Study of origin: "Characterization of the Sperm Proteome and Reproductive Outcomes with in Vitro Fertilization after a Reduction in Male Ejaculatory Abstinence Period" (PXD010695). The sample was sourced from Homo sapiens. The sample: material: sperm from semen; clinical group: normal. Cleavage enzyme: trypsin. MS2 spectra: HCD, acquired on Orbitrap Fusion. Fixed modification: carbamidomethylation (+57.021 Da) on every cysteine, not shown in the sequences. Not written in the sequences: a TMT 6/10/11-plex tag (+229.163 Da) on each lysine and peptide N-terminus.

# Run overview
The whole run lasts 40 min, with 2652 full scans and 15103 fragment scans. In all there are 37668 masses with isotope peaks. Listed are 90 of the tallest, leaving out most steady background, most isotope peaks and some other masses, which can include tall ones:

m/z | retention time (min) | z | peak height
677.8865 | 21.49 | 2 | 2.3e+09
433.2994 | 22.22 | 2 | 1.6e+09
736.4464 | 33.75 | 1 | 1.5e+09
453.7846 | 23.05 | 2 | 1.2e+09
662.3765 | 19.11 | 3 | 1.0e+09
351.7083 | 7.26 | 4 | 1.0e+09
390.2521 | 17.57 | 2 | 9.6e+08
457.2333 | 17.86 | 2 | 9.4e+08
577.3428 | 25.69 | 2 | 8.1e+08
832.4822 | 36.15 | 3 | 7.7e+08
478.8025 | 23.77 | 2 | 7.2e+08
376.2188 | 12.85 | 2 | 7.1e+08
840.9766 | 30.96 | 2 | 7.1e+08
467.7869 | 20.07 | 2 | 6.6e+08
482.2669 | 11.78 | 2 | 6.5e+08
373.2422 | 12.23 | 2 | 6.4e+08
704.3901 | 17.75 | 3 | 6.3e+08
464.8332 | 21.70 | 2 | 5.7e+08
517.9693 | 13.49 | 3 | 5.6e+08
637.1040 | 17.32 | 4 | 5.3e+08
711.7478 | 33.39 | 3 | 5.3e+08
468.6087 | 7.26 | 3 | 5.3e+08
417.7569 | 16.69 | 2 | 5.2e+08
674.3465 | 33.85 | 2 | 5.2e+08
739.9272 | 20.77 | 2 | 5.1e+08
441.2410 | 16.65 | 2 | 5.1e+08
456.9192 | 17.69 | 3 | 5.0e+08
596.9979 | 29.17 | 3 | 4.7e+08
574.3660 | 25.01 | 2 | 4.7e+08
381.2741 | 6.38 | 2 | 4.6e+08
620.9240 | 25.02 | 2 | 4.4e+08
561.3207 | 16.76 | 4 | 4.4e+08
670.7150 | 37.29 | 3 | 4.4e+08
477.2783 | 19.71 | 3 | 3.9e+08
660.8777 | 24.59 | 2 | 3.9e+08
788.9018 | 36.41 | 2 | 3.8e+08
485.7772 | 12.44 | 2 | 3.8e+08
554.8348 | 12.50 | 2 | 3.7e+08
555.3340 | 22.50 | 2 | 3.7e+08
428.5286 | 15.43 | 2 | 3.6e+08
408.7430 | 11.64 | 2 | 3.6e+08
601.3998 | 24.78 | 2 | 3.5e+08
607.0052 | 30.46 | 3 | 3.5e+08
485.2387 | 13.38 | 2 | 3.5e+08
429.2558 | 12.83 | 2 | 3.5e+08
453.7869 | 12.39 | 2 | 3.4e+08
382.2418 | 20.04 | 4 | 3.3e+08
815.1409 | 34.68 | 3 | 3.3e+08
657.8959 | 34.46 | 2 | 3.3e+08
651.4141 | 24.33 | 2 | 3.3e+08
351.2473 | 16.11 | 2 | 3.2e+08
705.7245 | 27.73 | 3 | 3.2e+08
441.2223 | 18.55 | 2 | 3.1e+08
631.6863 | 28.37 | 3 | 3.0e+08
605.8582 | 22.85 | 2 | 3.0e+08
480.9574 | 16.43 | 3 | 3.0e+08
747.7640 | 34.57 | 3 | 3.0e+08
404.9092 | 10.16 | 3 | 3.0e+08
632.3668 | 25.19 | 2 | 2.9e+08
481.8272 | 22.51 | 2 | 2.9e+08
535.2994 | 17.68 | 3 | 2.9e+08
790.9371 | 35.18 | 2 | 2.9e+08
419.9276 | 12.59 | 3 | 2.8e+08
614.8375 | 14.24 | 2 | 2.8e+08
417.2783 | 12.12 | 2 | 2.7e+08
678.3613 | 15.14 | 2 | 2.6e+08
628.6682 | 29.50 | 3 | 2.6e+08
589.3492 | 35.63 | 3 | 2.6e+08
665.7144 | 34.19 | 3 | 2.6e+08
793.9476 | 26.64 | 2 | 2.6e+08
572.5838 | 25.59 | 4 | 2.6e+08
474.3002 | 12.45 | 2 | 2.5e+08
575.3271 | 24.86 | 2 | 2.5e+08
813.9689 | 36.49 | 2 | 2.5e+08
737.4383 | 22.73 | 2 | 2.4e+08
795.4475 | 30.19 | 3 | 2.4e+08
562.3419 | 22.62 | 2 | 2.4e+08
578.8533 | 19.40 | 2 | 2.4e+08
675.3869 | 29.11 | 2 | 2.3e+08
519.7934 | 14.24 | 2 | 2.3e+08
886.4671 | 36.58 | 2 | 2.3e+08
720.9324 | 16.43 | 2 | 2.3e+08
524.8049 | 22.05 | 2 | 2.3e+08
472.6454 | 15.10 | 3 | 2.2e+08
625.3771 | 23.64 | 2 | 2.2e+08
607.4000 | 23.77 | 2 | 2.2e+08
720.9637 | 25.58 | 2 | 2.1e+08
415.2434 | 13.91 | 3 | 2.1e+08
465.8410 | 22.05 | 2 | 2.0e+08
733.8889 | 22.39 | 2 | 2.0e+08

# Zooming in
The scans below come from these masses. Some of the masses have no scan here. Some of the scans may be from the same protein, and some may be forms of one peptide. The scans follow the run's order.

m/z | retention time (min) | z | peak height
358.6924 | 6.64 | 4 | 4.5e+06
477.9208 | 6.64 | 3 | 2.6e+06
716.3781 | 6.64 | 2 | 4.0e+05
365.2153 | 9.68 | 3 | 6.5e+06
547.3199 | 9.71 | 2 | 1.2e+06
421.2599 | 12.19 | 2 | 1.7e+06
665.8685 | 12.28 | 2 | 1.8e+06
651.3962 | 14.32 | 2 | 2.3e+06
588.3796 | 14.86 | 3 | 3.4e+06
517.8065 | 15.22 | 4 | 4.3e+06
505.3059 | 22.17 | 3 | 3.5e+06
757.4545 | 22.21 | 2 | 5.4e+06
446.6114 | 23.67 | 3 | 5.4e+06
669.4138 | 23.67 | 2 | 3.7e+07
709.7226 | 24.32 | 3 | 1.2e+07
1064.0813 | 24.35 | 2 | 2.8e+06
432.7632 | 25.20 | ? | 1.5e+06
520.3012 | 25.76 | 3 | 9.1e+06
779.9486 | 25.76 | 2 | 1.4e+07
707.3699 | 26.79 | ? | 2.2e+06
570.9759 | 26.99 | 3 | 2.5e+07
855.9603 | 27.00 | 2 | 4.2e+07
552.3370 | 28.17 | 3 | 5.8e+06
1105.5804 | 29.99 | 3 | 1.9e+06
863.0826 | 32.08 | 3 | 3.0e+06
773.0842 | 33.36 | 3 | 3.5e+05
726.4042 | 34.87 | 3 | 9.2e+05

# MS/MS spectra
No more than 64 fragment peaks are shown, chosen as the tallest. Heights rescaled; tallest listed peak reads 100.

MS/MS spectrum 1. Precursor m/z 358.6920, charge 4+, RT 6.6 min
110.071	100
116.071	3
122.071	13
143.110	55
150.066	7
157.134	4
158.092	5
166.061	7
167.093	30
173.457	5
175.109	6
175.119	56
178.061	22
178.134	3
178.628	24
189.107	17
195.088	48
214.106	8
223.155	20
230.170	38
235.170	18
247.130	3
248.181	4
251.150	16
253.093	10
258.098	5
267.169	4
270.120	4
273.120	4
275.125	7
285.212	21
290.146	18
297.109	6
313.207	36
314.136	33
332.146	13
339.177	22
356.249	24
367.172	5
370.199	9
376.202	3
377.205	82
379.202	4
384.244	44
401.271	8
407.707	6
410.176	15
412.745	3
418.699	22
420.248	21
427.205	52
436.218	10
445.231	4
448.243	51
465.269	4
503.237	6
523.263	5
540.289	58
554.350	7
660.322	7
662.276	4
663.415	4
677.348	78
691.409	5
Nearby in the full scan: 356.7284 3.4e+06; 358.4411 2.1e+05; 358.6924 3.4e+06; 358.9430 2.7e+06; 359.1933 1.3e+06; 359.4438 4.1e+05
Interpretation: M[Oxidation]AIGHHIHDR (near certain)
Fragment ions: 110.071 immonium H, 158.092 y1-NH3, 167.093 int GH-CO, 175.119 y1, 195.088 int GH, 214.106 y3 2+, 223.155 int HI-CO, 230.170 cleaved tag, 247.130 int HH-CO, 251.150 int HI, 253.093 int HD, 273.120 y2-NH3, 275.125 int HH, 290.146 y2, 332.146 int GHH, 339.177 y5 2+, 377.205 b1, 384.244 b2-CH4SO, 407.707 y6 2+, 410.176 y3-NH3, 420.248 a2, 427.205 y3, 436.218 y7 2+, 445.231 int IGHH, 448.243 b2, 503.237 int HIHD, 523.263 y4-NH3, 540.289 y4, 554.350 b4-CH4SO, 660.322 y5-NH3, 677.348 y5, 691.409 b5-CH4SO

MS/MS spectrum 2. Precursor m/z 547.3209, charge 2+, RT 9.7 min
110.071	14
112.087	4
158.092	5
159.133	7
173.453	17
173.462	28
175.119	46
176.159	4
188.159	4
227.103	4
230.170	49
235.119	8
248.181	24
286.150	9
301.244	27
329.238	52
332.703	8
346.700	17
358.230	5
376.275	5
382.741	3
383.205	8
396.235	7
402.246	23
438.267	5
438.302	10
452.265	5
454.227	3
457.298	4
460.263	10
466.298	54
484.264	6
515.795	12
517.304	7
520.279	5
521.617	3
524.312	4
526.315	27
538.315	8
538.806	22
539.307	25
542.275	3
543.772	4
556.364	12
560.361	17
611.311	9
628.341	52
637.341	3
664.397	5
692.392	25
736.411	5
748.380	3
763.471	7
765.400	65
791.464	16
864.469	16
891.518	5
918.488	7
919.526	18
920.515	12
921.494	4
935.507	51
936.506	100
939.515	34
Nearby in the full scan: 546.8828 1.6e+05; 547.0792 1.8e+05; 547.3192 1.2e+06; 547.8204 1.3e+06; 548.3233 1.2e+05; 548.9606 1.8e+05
Interpretation: VHPEVQR (very likely)
Fragment ions: 110.071 immonium H, 112.087 immonium R-NH3, 158.092 y1-NH3, 175.119 y1, 227.103 int PE, 230.170 cleaved tag, 235.119 int HP, 286.150 y2-NH3, 301.244 a1, 329.238 b1, 346.700 b4 2+, 383.205 y6 2+, 396.235 b5 2+, 402.246 y3, 438.302 a2, 454.227 int PEVQ, 460.263 b6 2+, 466.298 b2, 538.315 p-H2O 2+, 538.806 p-NH3 2+, 539.307 p-NH3 2+ iso1, 611.311 y5-NH3, 628.341 y5, 664.397 a4, 692.392 b4, 748.380 y6-NH3, 763.471 a5, 765.400 y6, 791.464 b5, 919.526 b6

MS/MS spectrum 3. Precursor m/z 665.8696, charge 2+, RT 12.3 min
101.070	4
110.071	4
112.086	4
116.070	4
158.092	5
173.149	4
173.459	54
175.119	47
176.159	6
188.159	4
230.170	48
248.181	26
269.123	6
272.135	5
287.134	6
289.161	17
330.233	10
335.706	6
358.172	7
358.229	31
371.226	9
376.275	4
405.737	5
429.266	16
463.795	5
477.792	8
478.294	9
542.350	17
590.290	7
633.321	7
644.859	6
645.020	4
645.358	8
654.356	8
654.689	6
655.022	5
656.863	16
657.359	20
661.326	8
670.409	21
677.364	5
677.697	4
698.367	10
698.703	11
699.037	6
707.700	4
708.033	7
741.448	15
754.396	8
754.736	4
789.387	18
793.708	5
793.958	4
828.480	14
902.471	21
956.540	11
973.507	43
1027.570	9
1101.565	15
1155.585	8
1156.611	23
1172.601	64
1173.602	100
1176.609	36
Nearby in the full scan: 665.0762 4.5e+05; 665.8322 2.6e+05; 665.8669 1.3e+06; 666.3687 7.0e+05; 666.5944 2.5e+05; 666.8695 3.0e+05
Interpretation: QALQASQAER (near certain)
Fragment ions: 101.070 immonium Q, 112.086 immonium R-NH3, 158.092 y1-NH3, 175.119 y1, 230.170 cleaved tag, 287.134 y2-NH3, 330.233 a1, 358.172 y3-NH3, 358.229 b1, 429.266 b2, 542.350 b3, 590.290 y5, 656.863 p-H2O 2+, 657.359 p-NH3 2+, 661.326 y6, 670.409 b4, 741.448 b5, 789.387 y7, 828.480 b6, 902.471 y8, 956.540 b7, 973.507 y9, 1027.570 b8, 1156.611 b9

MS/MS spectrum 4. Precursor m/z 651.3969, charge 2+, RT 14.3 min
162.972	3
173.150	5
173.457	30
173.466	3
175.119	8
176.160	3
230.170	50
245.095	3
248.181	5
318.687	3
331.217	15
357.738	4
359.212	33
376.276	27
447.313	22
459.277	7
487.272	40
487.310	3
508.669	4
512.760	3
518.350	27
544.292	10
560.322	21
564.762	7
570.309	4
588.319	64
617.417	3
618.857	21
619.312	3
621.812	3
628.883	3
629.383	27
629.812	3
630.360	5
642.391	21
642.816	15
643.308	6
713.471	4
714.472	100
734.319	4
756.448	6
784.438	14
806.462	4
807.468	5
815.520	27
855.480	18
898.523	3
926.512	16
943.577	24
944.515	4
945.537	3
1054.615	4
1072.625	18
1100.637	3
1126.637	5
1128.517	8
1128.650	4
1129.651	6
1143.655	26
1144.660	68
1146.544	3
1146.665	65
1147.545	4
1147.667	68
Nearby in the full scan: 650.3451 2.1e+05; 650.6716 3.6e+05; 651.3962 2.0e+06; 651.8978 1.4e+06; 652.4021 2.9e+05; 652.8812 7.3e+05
Interpretation: EQTPVAAK (near certain)
Fragment ions: 230.170 cleaved tag, 331.217 a1, 357.738 y5 2+, 359.212 b1, 376.276 y1, 447.313 y2, 459.277 a2, 487.272 b2, 518.350 y3, 560.322 a3, 570.309 b3-H2O, 588.319 b3, 617.417 y4, 642.391 p-H2O 2+, 714.472 y5, 756.448 a5, 784.438 b5, 815.520 y6, 855.480 b6, 898.523 a7, 926.512 b7, 943.577 y7

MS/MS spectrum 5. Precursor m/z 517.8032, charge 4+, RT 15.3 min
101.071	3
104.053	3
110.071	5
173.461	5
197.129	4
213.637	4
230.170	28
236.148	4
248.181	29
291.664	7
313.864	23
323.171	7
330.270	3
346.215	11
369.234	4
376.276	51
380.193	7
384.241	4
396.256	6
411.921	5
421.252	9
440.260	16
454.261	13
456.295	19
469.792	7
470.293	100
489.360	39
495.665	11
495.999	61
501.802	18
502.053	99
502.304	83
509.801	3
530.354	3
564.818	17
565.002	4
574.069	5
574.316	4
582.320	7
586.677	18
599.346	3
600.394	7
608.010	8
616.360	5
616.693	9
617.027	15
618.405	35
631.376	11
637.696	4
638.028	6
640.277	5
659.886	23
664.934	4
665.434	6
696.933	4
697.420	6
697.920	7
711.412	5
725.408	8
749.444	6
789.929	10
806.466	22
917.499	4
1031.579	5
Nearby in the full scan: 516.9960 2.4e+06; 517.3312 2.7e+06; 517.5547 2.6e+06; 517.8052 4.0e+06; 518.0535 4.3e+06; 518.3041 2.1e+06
Interpretation: unknown

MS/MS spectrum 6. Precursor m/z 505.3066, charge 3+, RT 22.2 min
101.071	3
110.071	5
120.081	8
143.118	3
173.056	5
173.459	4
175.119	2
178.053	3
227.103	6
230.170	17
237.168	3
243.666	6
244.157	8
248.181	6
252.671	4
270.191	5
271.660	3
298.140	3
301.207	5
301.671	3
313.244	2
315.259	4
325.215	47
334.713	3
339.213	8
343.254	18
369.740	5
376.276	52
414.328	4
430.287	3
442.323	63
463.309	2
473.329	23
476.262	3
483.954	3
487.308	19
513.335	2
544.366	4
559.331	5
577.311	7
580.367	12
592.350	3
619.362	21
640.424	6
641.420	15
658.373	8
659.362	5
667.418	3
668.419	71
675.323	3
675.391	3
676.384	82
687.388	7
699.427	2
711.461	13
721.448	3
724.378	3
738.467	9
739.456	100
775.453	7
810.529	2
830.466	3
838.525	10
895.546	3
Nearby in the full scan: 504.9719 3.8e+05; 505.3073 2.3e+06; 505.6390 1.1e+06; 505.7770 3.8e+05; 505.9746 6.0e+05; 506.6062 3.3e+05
Interpretation: LVPEAVGDQK (near certain)
Fragment ions: 101.071 immonium Q, 173.056 int GD, 227.103 int PE, 230.170 cleaved tag, 244.157 y2-NH3 2+, 252.671 y2 2+, 298.140 int PEA, 301.671 y3-NH3 2+, 315.259 a1, 343.254 b1, 376.276 y1, 414.328 a2, 442.323 b2, 487.308 y2-NH3, 619.362 y3, 640.424 a4, 658.373 y4-H2O, 659.362 y4-NH3, 668.419 b4, 676.384 y4, 711.461 a5, 721.448 b5-H2O, 739.456 b5, 775.453 y5, 810.529 a6, 838.525 b6, 895.546 b7

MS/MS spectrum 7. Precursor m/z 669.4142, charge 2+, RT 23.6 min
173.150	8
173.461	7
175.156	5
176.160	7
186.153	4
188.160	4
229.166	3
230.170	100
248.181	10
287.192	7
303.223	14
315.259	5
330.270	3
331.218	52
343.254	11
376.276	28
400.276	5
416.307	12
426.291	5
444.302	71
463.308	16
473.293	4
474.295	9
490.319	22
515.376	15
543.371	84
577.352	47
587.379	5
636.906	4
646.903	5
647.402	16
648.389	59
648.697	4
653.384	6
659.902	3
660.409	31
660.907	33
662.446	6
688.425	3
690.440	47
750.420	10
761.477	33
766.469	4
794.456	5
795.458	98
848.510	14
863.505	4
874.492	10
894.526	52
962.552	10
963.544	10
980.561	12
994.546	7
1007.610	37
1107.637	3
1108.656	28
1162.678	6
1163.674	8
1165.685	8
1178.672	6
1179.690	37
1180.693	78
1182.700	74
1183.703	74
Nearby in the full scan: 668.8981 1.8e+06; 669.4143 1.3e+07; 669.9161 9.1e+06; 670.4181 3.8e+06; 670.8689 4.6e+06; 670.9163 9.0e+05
Interpretation: TLVFASNK (near certain)
Fragment ions: 230.170 cleaved tag, 303.223 a1, 331.218 b1, 376.276 y1, 416.307 a2, 426.291 b2-H2O, 444.302 b2, 473.293 y2-NH3, 490.319 y2, 515.376 a3, 543.371 b3, 577.352 y3, 648.389 y4, 660.409 p-H2O 2+, 660.907 p-NH3 2+, 662.446 a4, 690.440 b4, 761.477 b5, 795.458 y5, 848.510 b6, 894.526 y6, 962.552 b7, 1007.610 y7

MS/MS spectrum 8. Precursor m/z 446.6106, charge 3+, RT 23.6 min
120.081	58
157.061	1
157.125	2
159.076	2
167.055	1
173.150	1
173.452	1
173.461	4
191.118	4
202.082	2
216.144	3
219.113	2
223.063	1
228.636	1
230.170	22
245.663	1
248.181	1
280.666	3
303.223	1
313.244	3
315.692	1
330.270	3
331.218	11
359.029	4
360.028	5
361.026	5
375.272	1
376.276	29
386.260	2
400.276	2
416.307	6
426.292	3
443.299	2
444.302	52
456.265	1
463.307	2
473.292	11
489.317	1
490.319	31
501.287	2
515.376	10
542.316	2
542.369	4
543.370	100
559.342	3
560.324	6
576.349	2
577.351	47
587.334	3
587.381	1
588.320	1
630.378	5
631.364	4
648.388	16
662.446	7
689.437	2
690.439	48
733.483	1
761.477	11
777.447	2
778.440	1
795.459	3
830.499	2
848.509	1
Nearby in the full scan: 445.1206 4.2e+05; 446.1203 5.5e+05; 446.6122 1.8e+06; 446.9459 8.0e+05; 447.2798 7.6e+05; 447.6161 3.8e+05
The same neutral mass as scan 7, at another charge and at about the same time. Recurring here: that scan's b4, b5, b6, y1, y2, y3, y4 and y5.
Interpretation: TLVFASNK (near certain)
Fragment ions: 120.081 immonium F, 159.076 int AS, 191.118 int FA-CO, 202.082 int SN, 219.113 int FA, 230.170 cleaved tag, 245.663 y2 2+, 280.666 y3-NH3 2+, 303.223 a1, 315.692 y4-H2O 2+, 331.218 b1, 376.276 y1, 416.307 a2, 426.292 b2-H2O, 444.302 b2, 473.292 y2-NH3, 490.319 y2, 515.376 a3, 543.370 b3, 559.342 y3-H2O, 560.324 y3-NH3, 577.351 y3, 630.378 y4-H2O, 631.364 y4-NH3, 648.388 y4, 662.446 a4, 690.439 b4, 733.483 a5, 761.477 b5, 777.447 y5-H2O, 795.459 y5, 830.499 b6-H2O, 848.509 b6

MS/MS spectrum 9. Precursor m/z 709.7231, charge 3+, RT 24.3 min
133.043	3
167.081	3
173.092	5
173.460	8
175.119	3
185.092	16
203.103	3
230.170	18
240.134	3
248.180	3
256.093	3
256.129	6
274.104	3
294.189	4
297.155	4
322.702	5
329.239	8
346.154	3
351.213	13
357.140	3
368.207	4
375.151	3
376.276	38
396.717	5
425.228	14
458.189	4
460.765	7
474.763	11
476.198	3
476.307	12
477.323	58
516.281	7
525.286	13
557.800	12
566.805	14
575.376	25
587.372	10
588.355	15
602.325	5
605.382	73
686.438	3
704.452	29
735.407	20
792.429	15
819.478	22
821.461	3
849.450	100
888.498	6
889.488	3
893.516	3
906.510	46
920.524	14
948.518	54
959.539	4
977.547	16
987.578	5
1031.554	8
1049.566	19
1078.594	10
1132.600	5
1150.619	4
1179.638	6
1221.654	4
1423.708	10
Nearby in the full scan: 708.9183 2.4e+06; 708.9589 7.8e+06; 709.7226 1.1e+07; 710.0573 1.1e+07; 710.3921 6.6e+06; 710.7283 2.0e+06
Interpretation: VFVCGGVTTASDVQTK (near certain)
Fragment ions: 133.043 immonium C(cam), 173.092 int TA, 185.092 int TT-H2O, 203.103 int TT, 230.170 cleaved tag, 256.093 int ASD-H2O, 274.104 int ASD, 294.189 y3-H2O 2+, 329.239 b1, 375.151 int TASD, 376.276 y1, 476.307 b2, 477.323 y2, 575.376 b3, 587.372 y3-H2O, 588.355 y3-NH3, 605.382 y3, 686.438 y4-H2O, 704.452 y4, 735.407 b4, 792.429 b5, 819.478 y5, 849.450 b6, 888.498 y6-H2O, 889.488 y6-NH3, 906.510 y6, 920.524 a7, 948.518 b7, 959.539 y7-H2O, 977.547 y7, 1031.554 b8-H2O, 1049.566 b8, 1078.594 y8, 1132.600 b9-H2O, 1150.619 b9, 1179.638 y9, 1221.654 b10, 1423.708 b12

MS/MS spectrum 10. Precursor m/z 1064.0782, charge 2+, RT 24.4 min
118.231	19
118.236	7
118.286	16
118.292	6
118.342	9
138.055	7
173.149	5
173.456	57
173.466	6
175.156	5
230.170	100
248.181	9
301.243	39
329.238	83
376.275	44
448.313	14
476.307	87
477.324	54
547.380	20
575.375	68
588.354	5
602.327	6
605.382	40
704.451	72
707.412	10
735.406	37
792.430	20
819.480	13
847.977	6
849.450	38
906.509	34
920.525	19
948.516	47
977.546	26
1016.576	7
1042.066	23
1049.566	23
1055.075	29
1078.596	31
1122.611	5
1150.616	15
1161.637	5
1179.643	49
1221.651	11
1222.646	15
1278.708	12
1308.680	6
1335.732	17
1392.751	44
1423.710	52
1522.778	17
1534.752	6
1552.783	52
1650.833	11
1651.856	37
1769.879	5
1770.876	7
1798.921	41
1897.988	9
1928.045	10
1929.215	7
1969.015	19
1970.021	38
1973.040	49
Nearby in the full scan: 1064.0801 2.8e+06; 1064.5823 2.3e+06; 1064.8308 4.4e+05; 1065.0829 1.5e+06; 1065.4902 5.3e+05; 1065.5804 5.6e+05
Same neutral mass as scan 9, in a different charge state and at about the same time. Shared peaks include that scan's y2, y3, y4, y5, y6, y7, y8 and y9.
Interpretation: VFVCGGVTTASDVQTK (near certain)
Fragment ions: 230.170 cleaved tag, 301.243 a1, 329.238 b1, 376.275 y1, 448.313 a2, 476.307 b2, 477.324 y2, 547.380 a3, 575.375 b3, 588.354 y3-NH3, 605.382 y3, 704.451 y4, 707.412 a4, 735.406 b4, 792.430 b5, 819.480 y5, 849.450 b6, 906.509 y6, 920.525 a7, 948.516 b7, 977.546 y7, 1049.566 b8, 1055.075 p-H2O 2+, 1078.596 y8, 1122.611 a9, 1150.616 b9, 1161.637 y9-H2O, 1179.643 y9, 1221.651 b10, 1222.646 b10 iso1, 1278.708 y10, 1308.680 b11, 1335.732 y11, 1392.751 y12, 1423.710 b12, 1522.778 b13, 1552.783 y13, 1650.833 b14, 1651.856 y14, 1798.921 y15

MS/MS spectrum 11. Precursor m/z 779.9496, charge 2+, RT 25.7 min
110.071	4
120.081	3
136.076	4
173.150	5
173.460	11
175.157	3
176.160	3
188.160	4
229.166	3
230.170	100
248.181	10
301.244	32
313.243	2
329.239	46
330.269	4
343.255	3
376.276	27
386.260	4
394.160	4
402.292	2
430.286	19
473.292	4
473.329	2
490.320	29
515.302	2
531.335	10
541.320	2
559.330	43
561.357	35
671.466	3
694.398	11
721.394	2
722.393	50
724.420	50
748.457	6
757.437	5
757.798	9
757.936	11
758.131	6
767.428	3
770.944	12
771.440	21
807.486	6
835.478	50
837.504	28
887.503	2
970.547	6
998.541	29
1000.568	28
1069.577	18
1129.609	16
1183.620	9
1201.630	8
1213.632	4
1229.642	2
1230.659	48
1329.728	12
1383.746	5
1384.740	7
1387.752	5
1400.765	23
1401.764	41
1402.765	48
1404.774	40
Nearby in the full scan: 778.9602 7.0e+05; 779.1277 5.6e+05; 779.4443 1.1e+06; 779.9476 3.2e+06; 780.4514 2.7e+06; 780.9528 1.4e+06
Interpretation: VTEYLYANK (near certain)
Fragment ions: 136.076 immonium Y, 230.170 cleaved tag, 301.244 a1, 329.239 b1, 376.276 y1, 394.160 int TEY, 402.292 a2, 430.286 b2, 473.292 y2-NH3, 490.320 y2, 531.335 a3, 541.320 b3-H2O, 559.330 b3, 561.357 y3, 694.398 a4, 722.393 b4, 724.420 y4, 770.944 p-H2O 2+, 771.440 p-NH3 2+, 807.486 a5, 835.478 b5, 837.504 y5, 970.547 a6, 998.541 b6, 1000.568 y6, 1069.577 b7, 1129.609 y7, 1183.620 b8, 1213.632 y8-NH3, 1230.659 y8

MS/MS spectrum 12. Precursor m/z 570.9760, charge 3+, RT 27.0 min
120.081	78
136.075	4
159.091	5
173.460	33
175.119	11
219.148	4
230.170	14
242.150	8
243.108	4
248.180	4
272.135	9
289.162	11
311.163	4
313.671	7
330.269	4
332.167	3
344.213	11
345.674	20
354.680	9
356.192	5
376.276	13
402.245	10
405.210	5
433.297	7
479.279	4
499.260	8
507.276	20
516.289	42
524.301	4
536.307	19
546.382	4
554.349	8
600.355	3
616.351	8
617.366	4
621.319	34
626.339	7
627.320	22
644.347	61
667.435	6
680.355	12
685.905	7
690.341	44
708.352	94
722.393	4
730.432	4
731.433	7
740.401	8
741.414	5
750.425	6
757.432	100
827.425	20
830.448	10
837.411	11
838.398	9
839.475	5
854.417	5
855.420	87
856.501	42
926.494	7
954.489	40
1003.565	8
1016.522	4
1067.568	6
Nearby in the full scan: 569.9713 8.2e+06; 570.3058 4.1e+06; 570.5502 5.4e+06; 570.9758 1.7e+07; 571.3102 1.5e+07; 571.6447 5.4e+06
Interpretation: NYNSFVLQNLNR (near certain)
Fragment ions: 120.081 immonium F, 136.075 immonium Y, 175.119 y1, 230.170 cleaved tag, 242.150 int LQ, 243.108 int QN, 272.135 y2-NH3, 289.162 y2, 344.213 b1, 356.192 int LQN, 402.245 y3, 479.279 a2, 499.260 y4-NH3, 507.276 b2, 516.289 y4, 621.319 b3, 627.320 y5-NH3, 644.347 y5, 680.355 a4, 690.341 b4-H2O, 708.352 b4, 740.401 y6-NH3, 757.432 y6, 827.425 a5, 837.411 b5-H2O, 838.398 b5-NH3, 839.475 y7-NH3, 855.420 b5, 856.501 y7, 926.494 a6, 954.489 b6, 1003.565 y8, 1067.568 b7

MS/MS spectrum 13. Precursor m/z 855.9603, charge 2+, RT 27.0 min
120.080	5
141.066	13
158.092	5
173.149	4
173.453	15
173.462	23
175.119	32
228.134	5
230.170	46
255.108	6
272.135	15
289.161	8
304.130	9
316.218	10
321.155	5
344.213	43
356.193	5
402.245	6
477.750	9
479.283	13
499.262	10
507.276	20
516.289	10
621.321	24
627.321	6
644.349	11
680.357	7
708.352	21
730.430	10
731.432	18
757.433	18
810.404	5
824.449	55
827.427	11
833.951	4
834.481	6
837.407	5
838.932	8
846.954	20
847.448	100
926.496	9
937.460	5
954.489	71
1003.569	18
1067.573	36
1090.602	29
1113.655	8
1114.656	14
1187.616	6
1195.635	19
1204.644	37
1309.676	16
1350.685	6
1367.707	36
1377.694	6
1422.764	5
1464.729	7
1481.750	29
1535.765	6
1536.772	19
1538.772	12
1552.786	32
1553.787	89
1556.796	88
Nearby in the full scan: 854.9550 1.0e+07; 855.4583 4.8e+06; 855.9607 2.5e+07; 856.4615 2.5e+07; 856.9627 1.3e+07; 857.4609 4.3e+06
The same neutral mass as scan 12, in a different charge state and at about the same time. Recurring here: that scan's b7, y1, y2, y3, y4, y5, y6 and y8.
Interpretation: NYNSFVLQNLNR (near certain)
Fragment ions: 120.080 immonium F, 158.092 y1-NH3, 175.119 y1, 228.134 int NL, 230.170 cleaved tag, 272.135 y2-NH3, 289.161 y2, 316.218 a1, 344.213 b1, 356.193 int LQN, 402.245 y3, 479.283 a2, 499.262 y4-NH3, 507.276 b2, 516.289 y4, 621.321 b3, 627.321 y5-NH3, 644.349 y5, 680.357 a4, 708.352 b4, 757.433 y6, 837.407 b5-H2O, 846.954 p-H2O 2+, 847.448 p-NH3 2+, 926.496 a6, 937.460 b6-NH3, 954.489 b6, 1003.569 y8, 1067.573 b7, 1090.602 y9, 1187.616 y10-NH3, 1195.635 b8, 1204.644 y10, 1309.676 b9, 1350.685 y11-NH3, 1367.707 y11, 1422.764 b10

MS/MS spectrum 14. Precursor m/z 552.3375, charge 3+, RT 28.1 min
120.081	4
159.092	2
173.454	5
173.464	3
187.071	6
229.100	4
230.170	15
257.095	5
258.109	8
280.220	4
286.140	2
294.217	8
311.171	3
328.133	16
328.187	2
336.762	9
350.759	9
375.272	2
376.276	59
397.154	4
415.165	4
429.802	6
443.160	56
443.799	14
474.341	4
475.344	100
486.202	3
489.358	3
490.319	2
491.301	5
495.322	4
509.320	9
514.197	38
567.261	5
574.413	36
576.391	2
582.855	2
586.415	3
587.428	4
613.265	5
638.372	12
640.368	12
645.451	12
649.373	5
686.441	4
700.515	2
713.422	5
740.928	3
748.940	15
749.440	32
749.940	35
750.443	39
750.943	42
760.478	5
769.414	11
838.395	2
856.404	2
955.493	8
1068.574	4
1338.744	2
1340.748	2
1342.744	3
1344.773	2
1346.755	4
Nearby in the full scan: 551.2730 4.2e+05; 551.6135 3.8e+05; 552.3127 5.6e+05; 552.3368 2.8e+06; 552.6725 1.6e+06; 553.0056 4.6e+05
Interpretation: KIWMFDK (near certain)
Fragment ions: 120.081 immonium F, 159.092 immonium W, 230.170 cleaved tag, 294.217 b1 2+, 350.759 b2 2+, 376.276 y1, 443.799 b3 2+, 491.301 y2, 509.320 b4 2+, 582.855 b5 2+, 587.428 b1, 638.372 y3, 640.368 b6 2+, 700.515 b2, 769.414 y4, 955.493 y5, 1068.574 y6

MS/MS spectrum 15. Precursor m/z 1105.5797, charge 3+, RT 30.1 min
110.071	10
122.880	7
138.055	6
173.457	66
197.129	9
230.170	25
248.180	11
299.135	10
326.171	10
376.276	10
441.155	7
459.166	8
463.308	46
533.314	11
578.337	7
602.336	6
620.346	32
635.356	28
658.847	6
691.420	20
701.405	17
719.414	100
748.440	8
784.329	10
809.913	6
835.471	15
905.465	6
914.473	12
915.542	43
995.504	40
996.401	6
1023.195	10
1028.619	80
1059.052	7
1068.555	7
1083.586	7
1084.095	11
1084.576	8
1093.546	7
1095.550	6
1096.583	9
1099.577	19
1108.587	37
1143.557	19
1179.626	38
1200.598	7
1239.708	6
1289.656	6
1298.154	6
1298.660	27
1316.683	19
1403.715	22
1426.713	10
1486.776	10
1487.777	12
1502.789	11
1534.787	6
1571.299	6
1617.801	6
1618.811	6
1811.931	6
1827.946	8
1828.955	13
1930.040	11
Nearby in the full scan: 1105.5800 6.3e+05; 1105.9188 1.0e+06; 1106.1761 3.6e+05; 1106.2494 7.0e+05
Interpretation: TTTSVPVLPNSCPLDVSHAICSIGDSK as its M+1 isotope (near certain)
Fragment ions: 110.071 immonium H, 197.129 int VP, 230.170 cleaved tag, 299.135 int PNS, 326.171 int PLD, 376.276 y1, 459.166 int PNSC, 463.308 y2, 533.314 b3, 578.337 y3, 602.336 b4-H2O, 620.346 b4, 635.356 y4, 658.847 y10 2+, 691.420 a5, 701.405 b5-H2O, 719.414 b5, 748.440 y5, 835.471 y6, 905.465 y15-H2O 2+, 914.473 y15 2+, 915.542 b7, 995.504 y7, 1028.619 b8, 1059.052 b18-H2O 2+, 1099.577 p-NH3 3+, 1108.587 y8, 1143.557 y19 2+, 1179.626 y9, 1239.708 b10, 1289.656 y22-NH3 2+, 1298.154 y22 2+, 1298.660 y22 2+ iso1, 1316.683 y10, 1403.715 y11, 1486.776 b12, 1487.777 b12 iso1, 1502.789 y12, 1617.801 y13, 1618.811 y13 iso1, 1811.931 b15, 1827.946 y15, 1828.955 y15 iso1

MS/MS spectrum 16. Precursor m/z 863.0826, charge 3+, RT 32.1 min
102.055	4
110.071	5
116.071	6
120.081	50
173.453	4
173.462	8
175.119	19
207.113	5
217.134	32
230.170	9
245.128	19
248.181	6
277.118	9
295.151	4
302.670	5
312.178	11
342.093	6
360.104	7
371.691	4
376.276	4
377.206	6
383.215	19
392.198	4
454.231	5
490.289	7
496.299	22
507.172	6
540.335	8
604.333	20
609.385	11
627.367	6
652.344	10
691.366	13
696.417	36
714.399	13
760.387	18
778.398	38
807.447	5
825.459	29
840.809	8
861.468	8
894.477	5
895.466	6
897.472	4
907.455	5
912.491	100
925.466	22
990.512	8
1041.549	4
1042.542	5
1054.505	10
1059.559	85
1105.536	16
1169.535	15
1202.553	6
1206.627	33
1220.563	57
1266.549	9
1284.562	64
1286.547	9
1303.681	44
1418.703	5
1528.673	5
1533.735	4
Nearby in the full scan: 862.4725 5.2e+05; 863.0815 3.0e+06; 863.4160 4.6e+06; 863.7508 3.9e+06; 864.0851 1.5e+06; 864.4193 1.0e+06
Interpretation: M[Oxidation]LNSSFEDDPFFSESILAHR (near certain)
Fragment ions: 102.055 immonium E, 110.071 immonium H, 120.081 immonium F, 175.119 y1, 217.134 int PF-CO, 230.170 cleaved tag, 245.128 int PF, 277.118 int FE, 295.151 y2-NH3, 312.178 y2, 342.093 int EDD-H2O, 360.104 int EDD, 377.206 b1, 383.215 y3, 392.198 int PFF, 490.289 b2, 496.299 y4, 507.172 int FEDD, 540.335 b3-CH4SO, 604.333 b3, 609.385 y5, 627.367 b4-CH4SO, 652.344 y11 2+, 691.366 b4, 696.417 y6, 714.399 b5-CH4SO, 760.387 b5-H2O, 778.398 b5, 807.447 y7-H2O, 825.459 y7, 861.468 b6-CH4SO, 894.477 y8-H2O, 895.466 y8-NH3, 897.472 a6, 907.455 b6-H2O, 912.491 y8, 925.466 b6, 990.512 b7-CH4SO, 1041.549 y9-H2O, 1042.542 y9-NH3, 1054.505 b7, 1059.559 y9, 1105.536 b8-CH4SO, 1169.535 b8, 1206.627 y10, 1220.563 b9-CH4SO, 1266.549 b9-H2O, 1284.562 b9, 1303.681 y11, 1418.703 y12, 1528.673 b11, 1533.735 y13

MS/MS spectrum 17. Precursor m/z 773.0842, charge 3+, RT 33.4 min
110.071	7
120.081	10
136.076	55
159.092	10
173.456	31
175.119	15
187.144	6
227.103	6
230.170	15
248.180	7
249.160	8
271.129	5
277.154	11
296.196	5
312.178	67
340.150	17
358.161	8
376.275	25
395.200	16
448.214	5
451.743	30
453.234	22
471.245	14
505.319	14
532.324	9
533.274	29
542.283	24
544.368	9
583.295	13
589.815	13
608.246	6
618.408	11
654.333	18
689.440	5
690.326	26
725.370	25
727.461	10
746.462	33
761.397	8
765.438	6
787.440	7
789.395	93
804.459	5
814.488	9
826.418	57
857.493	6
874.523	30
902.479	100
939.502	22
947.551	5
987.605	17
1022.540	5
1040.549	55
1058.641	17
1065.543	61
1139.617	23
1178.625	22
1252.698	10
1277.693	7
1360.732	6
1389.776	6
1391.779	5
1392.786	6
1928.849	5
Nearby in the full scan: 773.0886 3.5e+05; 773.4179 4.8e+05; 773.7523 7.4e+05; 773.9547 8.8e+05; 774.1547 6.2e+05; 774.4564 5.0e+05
Interpretation: DGSSGGVIYLVTITAAGVDHR (near certain)
Fragment ions: 110.071 immonium H, 136.076 immonium Y, 175.119 y1, 230.170 cleaved tag, 249.160 int IY-CO, 277.154 int IY, 312.178 y2, 471.245 b3-H2O, 583.295 y5, 654.333 y6, 690.326 b6, 725.370 y7, 761.397 a7, 789.395 b7, 826.418 y8, 902.479 b8, 939.502 y9, 1022.540 y10-H2O, 1040.549 y10, 1065.543 b9, 1139.617 y11, 1178.625 b10, 1252.698 y12, 1277.693 b11, 1360.732 b12-H2O

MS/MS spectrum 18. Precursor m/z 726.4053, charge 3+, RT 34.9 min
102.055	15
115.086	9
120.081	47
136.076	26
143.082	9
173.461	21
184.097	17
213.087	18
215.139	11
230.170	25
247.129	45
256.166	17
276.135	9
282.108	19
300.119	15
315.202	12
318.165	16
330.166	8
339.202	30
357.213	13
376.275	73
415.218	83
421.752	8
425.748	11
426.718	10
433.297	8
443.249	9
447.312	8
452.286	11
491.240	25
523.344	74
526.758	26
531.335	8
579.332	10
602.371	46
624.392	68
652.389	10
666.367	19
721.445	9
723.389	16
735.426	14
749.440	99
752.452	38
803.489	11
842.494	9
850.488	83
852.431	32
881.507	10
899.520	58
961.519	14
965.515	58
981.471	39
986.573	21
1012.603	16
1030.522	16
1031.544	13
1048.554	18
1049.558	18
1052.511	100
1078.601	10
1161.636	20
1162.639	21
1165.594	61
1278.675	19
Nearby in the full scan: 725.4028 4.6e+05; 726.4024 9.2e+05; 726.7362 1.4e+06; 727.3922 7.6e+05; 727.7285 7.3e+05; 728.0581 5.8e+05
Interpretation: FTTSGEEALIFQTFK (near certain)
Fragment ions: 102.055 immonium E, 120.081 immonium F, 230.170 cleaved tag, 276.135 int FQ, 376.275 y1, 523.344 y2, 579.332 b3, 624.392 y3, 666.367 b4, 723.389 b5, 735.426 y4-NH3, 752.452 y4, 852.431 b6, 881.507 y5-H2O, 899.520 y5, 981.471 b7, 1012.603 y6, 1052.511 b8, 1165.594 b9, 1278.675 b10

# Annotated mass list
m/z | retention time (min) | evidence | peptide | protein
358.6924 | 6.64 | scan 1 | M[Oxidation]AIGHHIHDR | MLF1
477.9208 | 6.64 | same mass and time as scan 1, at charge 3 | M[Oxidation]AIGHHIHDR | MLF1
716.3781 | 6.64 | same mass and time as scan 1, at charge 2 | M[Oxidation]AIGHHIHDR | MLF1
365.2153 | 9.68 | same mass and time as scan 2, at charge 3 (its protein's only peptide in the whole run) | VHPEVQR | ARHGEF12 (rests on one peptide)
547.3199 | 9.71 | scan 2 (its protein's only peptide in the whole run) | VHPEVQR | ARHGEF12 (rests on one peptide)
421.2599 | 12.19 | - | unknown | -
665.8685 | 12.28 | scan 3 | QALQASQAER | CGN
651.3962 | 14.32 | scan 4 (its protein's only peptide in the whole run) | EQTPVAAK | MSRA (rests on one peptide)
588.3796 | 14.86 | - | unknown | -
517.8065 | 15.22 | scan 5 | unknown | -
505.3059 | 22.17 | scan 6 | LVPEAVGDQK | CARS1
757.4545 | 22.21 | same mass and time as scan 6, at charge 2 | LVPEAVGDQK | CARS1
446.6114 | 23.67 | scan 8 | TLVFASNK | CCIN
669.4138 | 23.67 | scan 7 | TLVFASNK | CCIN
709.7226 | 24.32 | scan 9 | VFVCGGVTTASDVQTK | CCIN
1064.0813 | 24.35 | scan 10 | VFVCGGVTTASDVQTK | CCIN
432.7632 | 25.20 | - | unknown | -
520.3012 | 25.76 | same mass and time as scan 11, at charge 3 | VTEYLYANK | ME2
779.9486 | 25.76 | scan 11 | VTEYLYANK | ME2
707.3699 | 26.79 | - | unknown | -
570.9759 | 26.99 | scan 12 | NYNSFVLQNLNR | CCIN
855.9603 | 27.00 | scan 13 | NYNSFVLQNLNR | CCIN
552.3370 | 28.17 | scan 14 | KIWMFDK | ME2
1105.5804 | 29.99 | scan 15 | TTTSVPVLPNSCPLDVSHAICSIGDSK as its M+1 isotope | CCIN
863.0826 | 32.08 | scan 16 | M[Oxidation]LNSSFEDDPFFSESILAHR | MLF1
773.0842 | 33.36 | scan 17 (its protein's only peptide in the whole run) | DGSSGGVIYLVTITAAGVDHR | PSMB9 (rests on one peptide)
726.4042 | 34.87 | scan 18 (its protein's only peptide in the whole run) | FTTSGEEALIFQTFK | VPS13D (rests on one peptide)

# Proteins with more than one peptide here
- Scans 1 and 16: 2 peptides of Myeloid leukemia factor 1 (MLF1, P58340). These scans cover residues 4-23 and 154-163 of its 268 residues.
- Scans 7, 8, 9, 10, 12, 13 and 15: 4 peptides of Calicin (CCIN, Q13939). These scans cover residues 9-20, 232-239 and 500-542 of its 588 residues.
- Scans 11 and 14: 2 peptides of NAD-dependent malic enzyme, mitochondrial (ME2, P23368). These scans cover residues 340-346 and 530-538 of its 584 residues.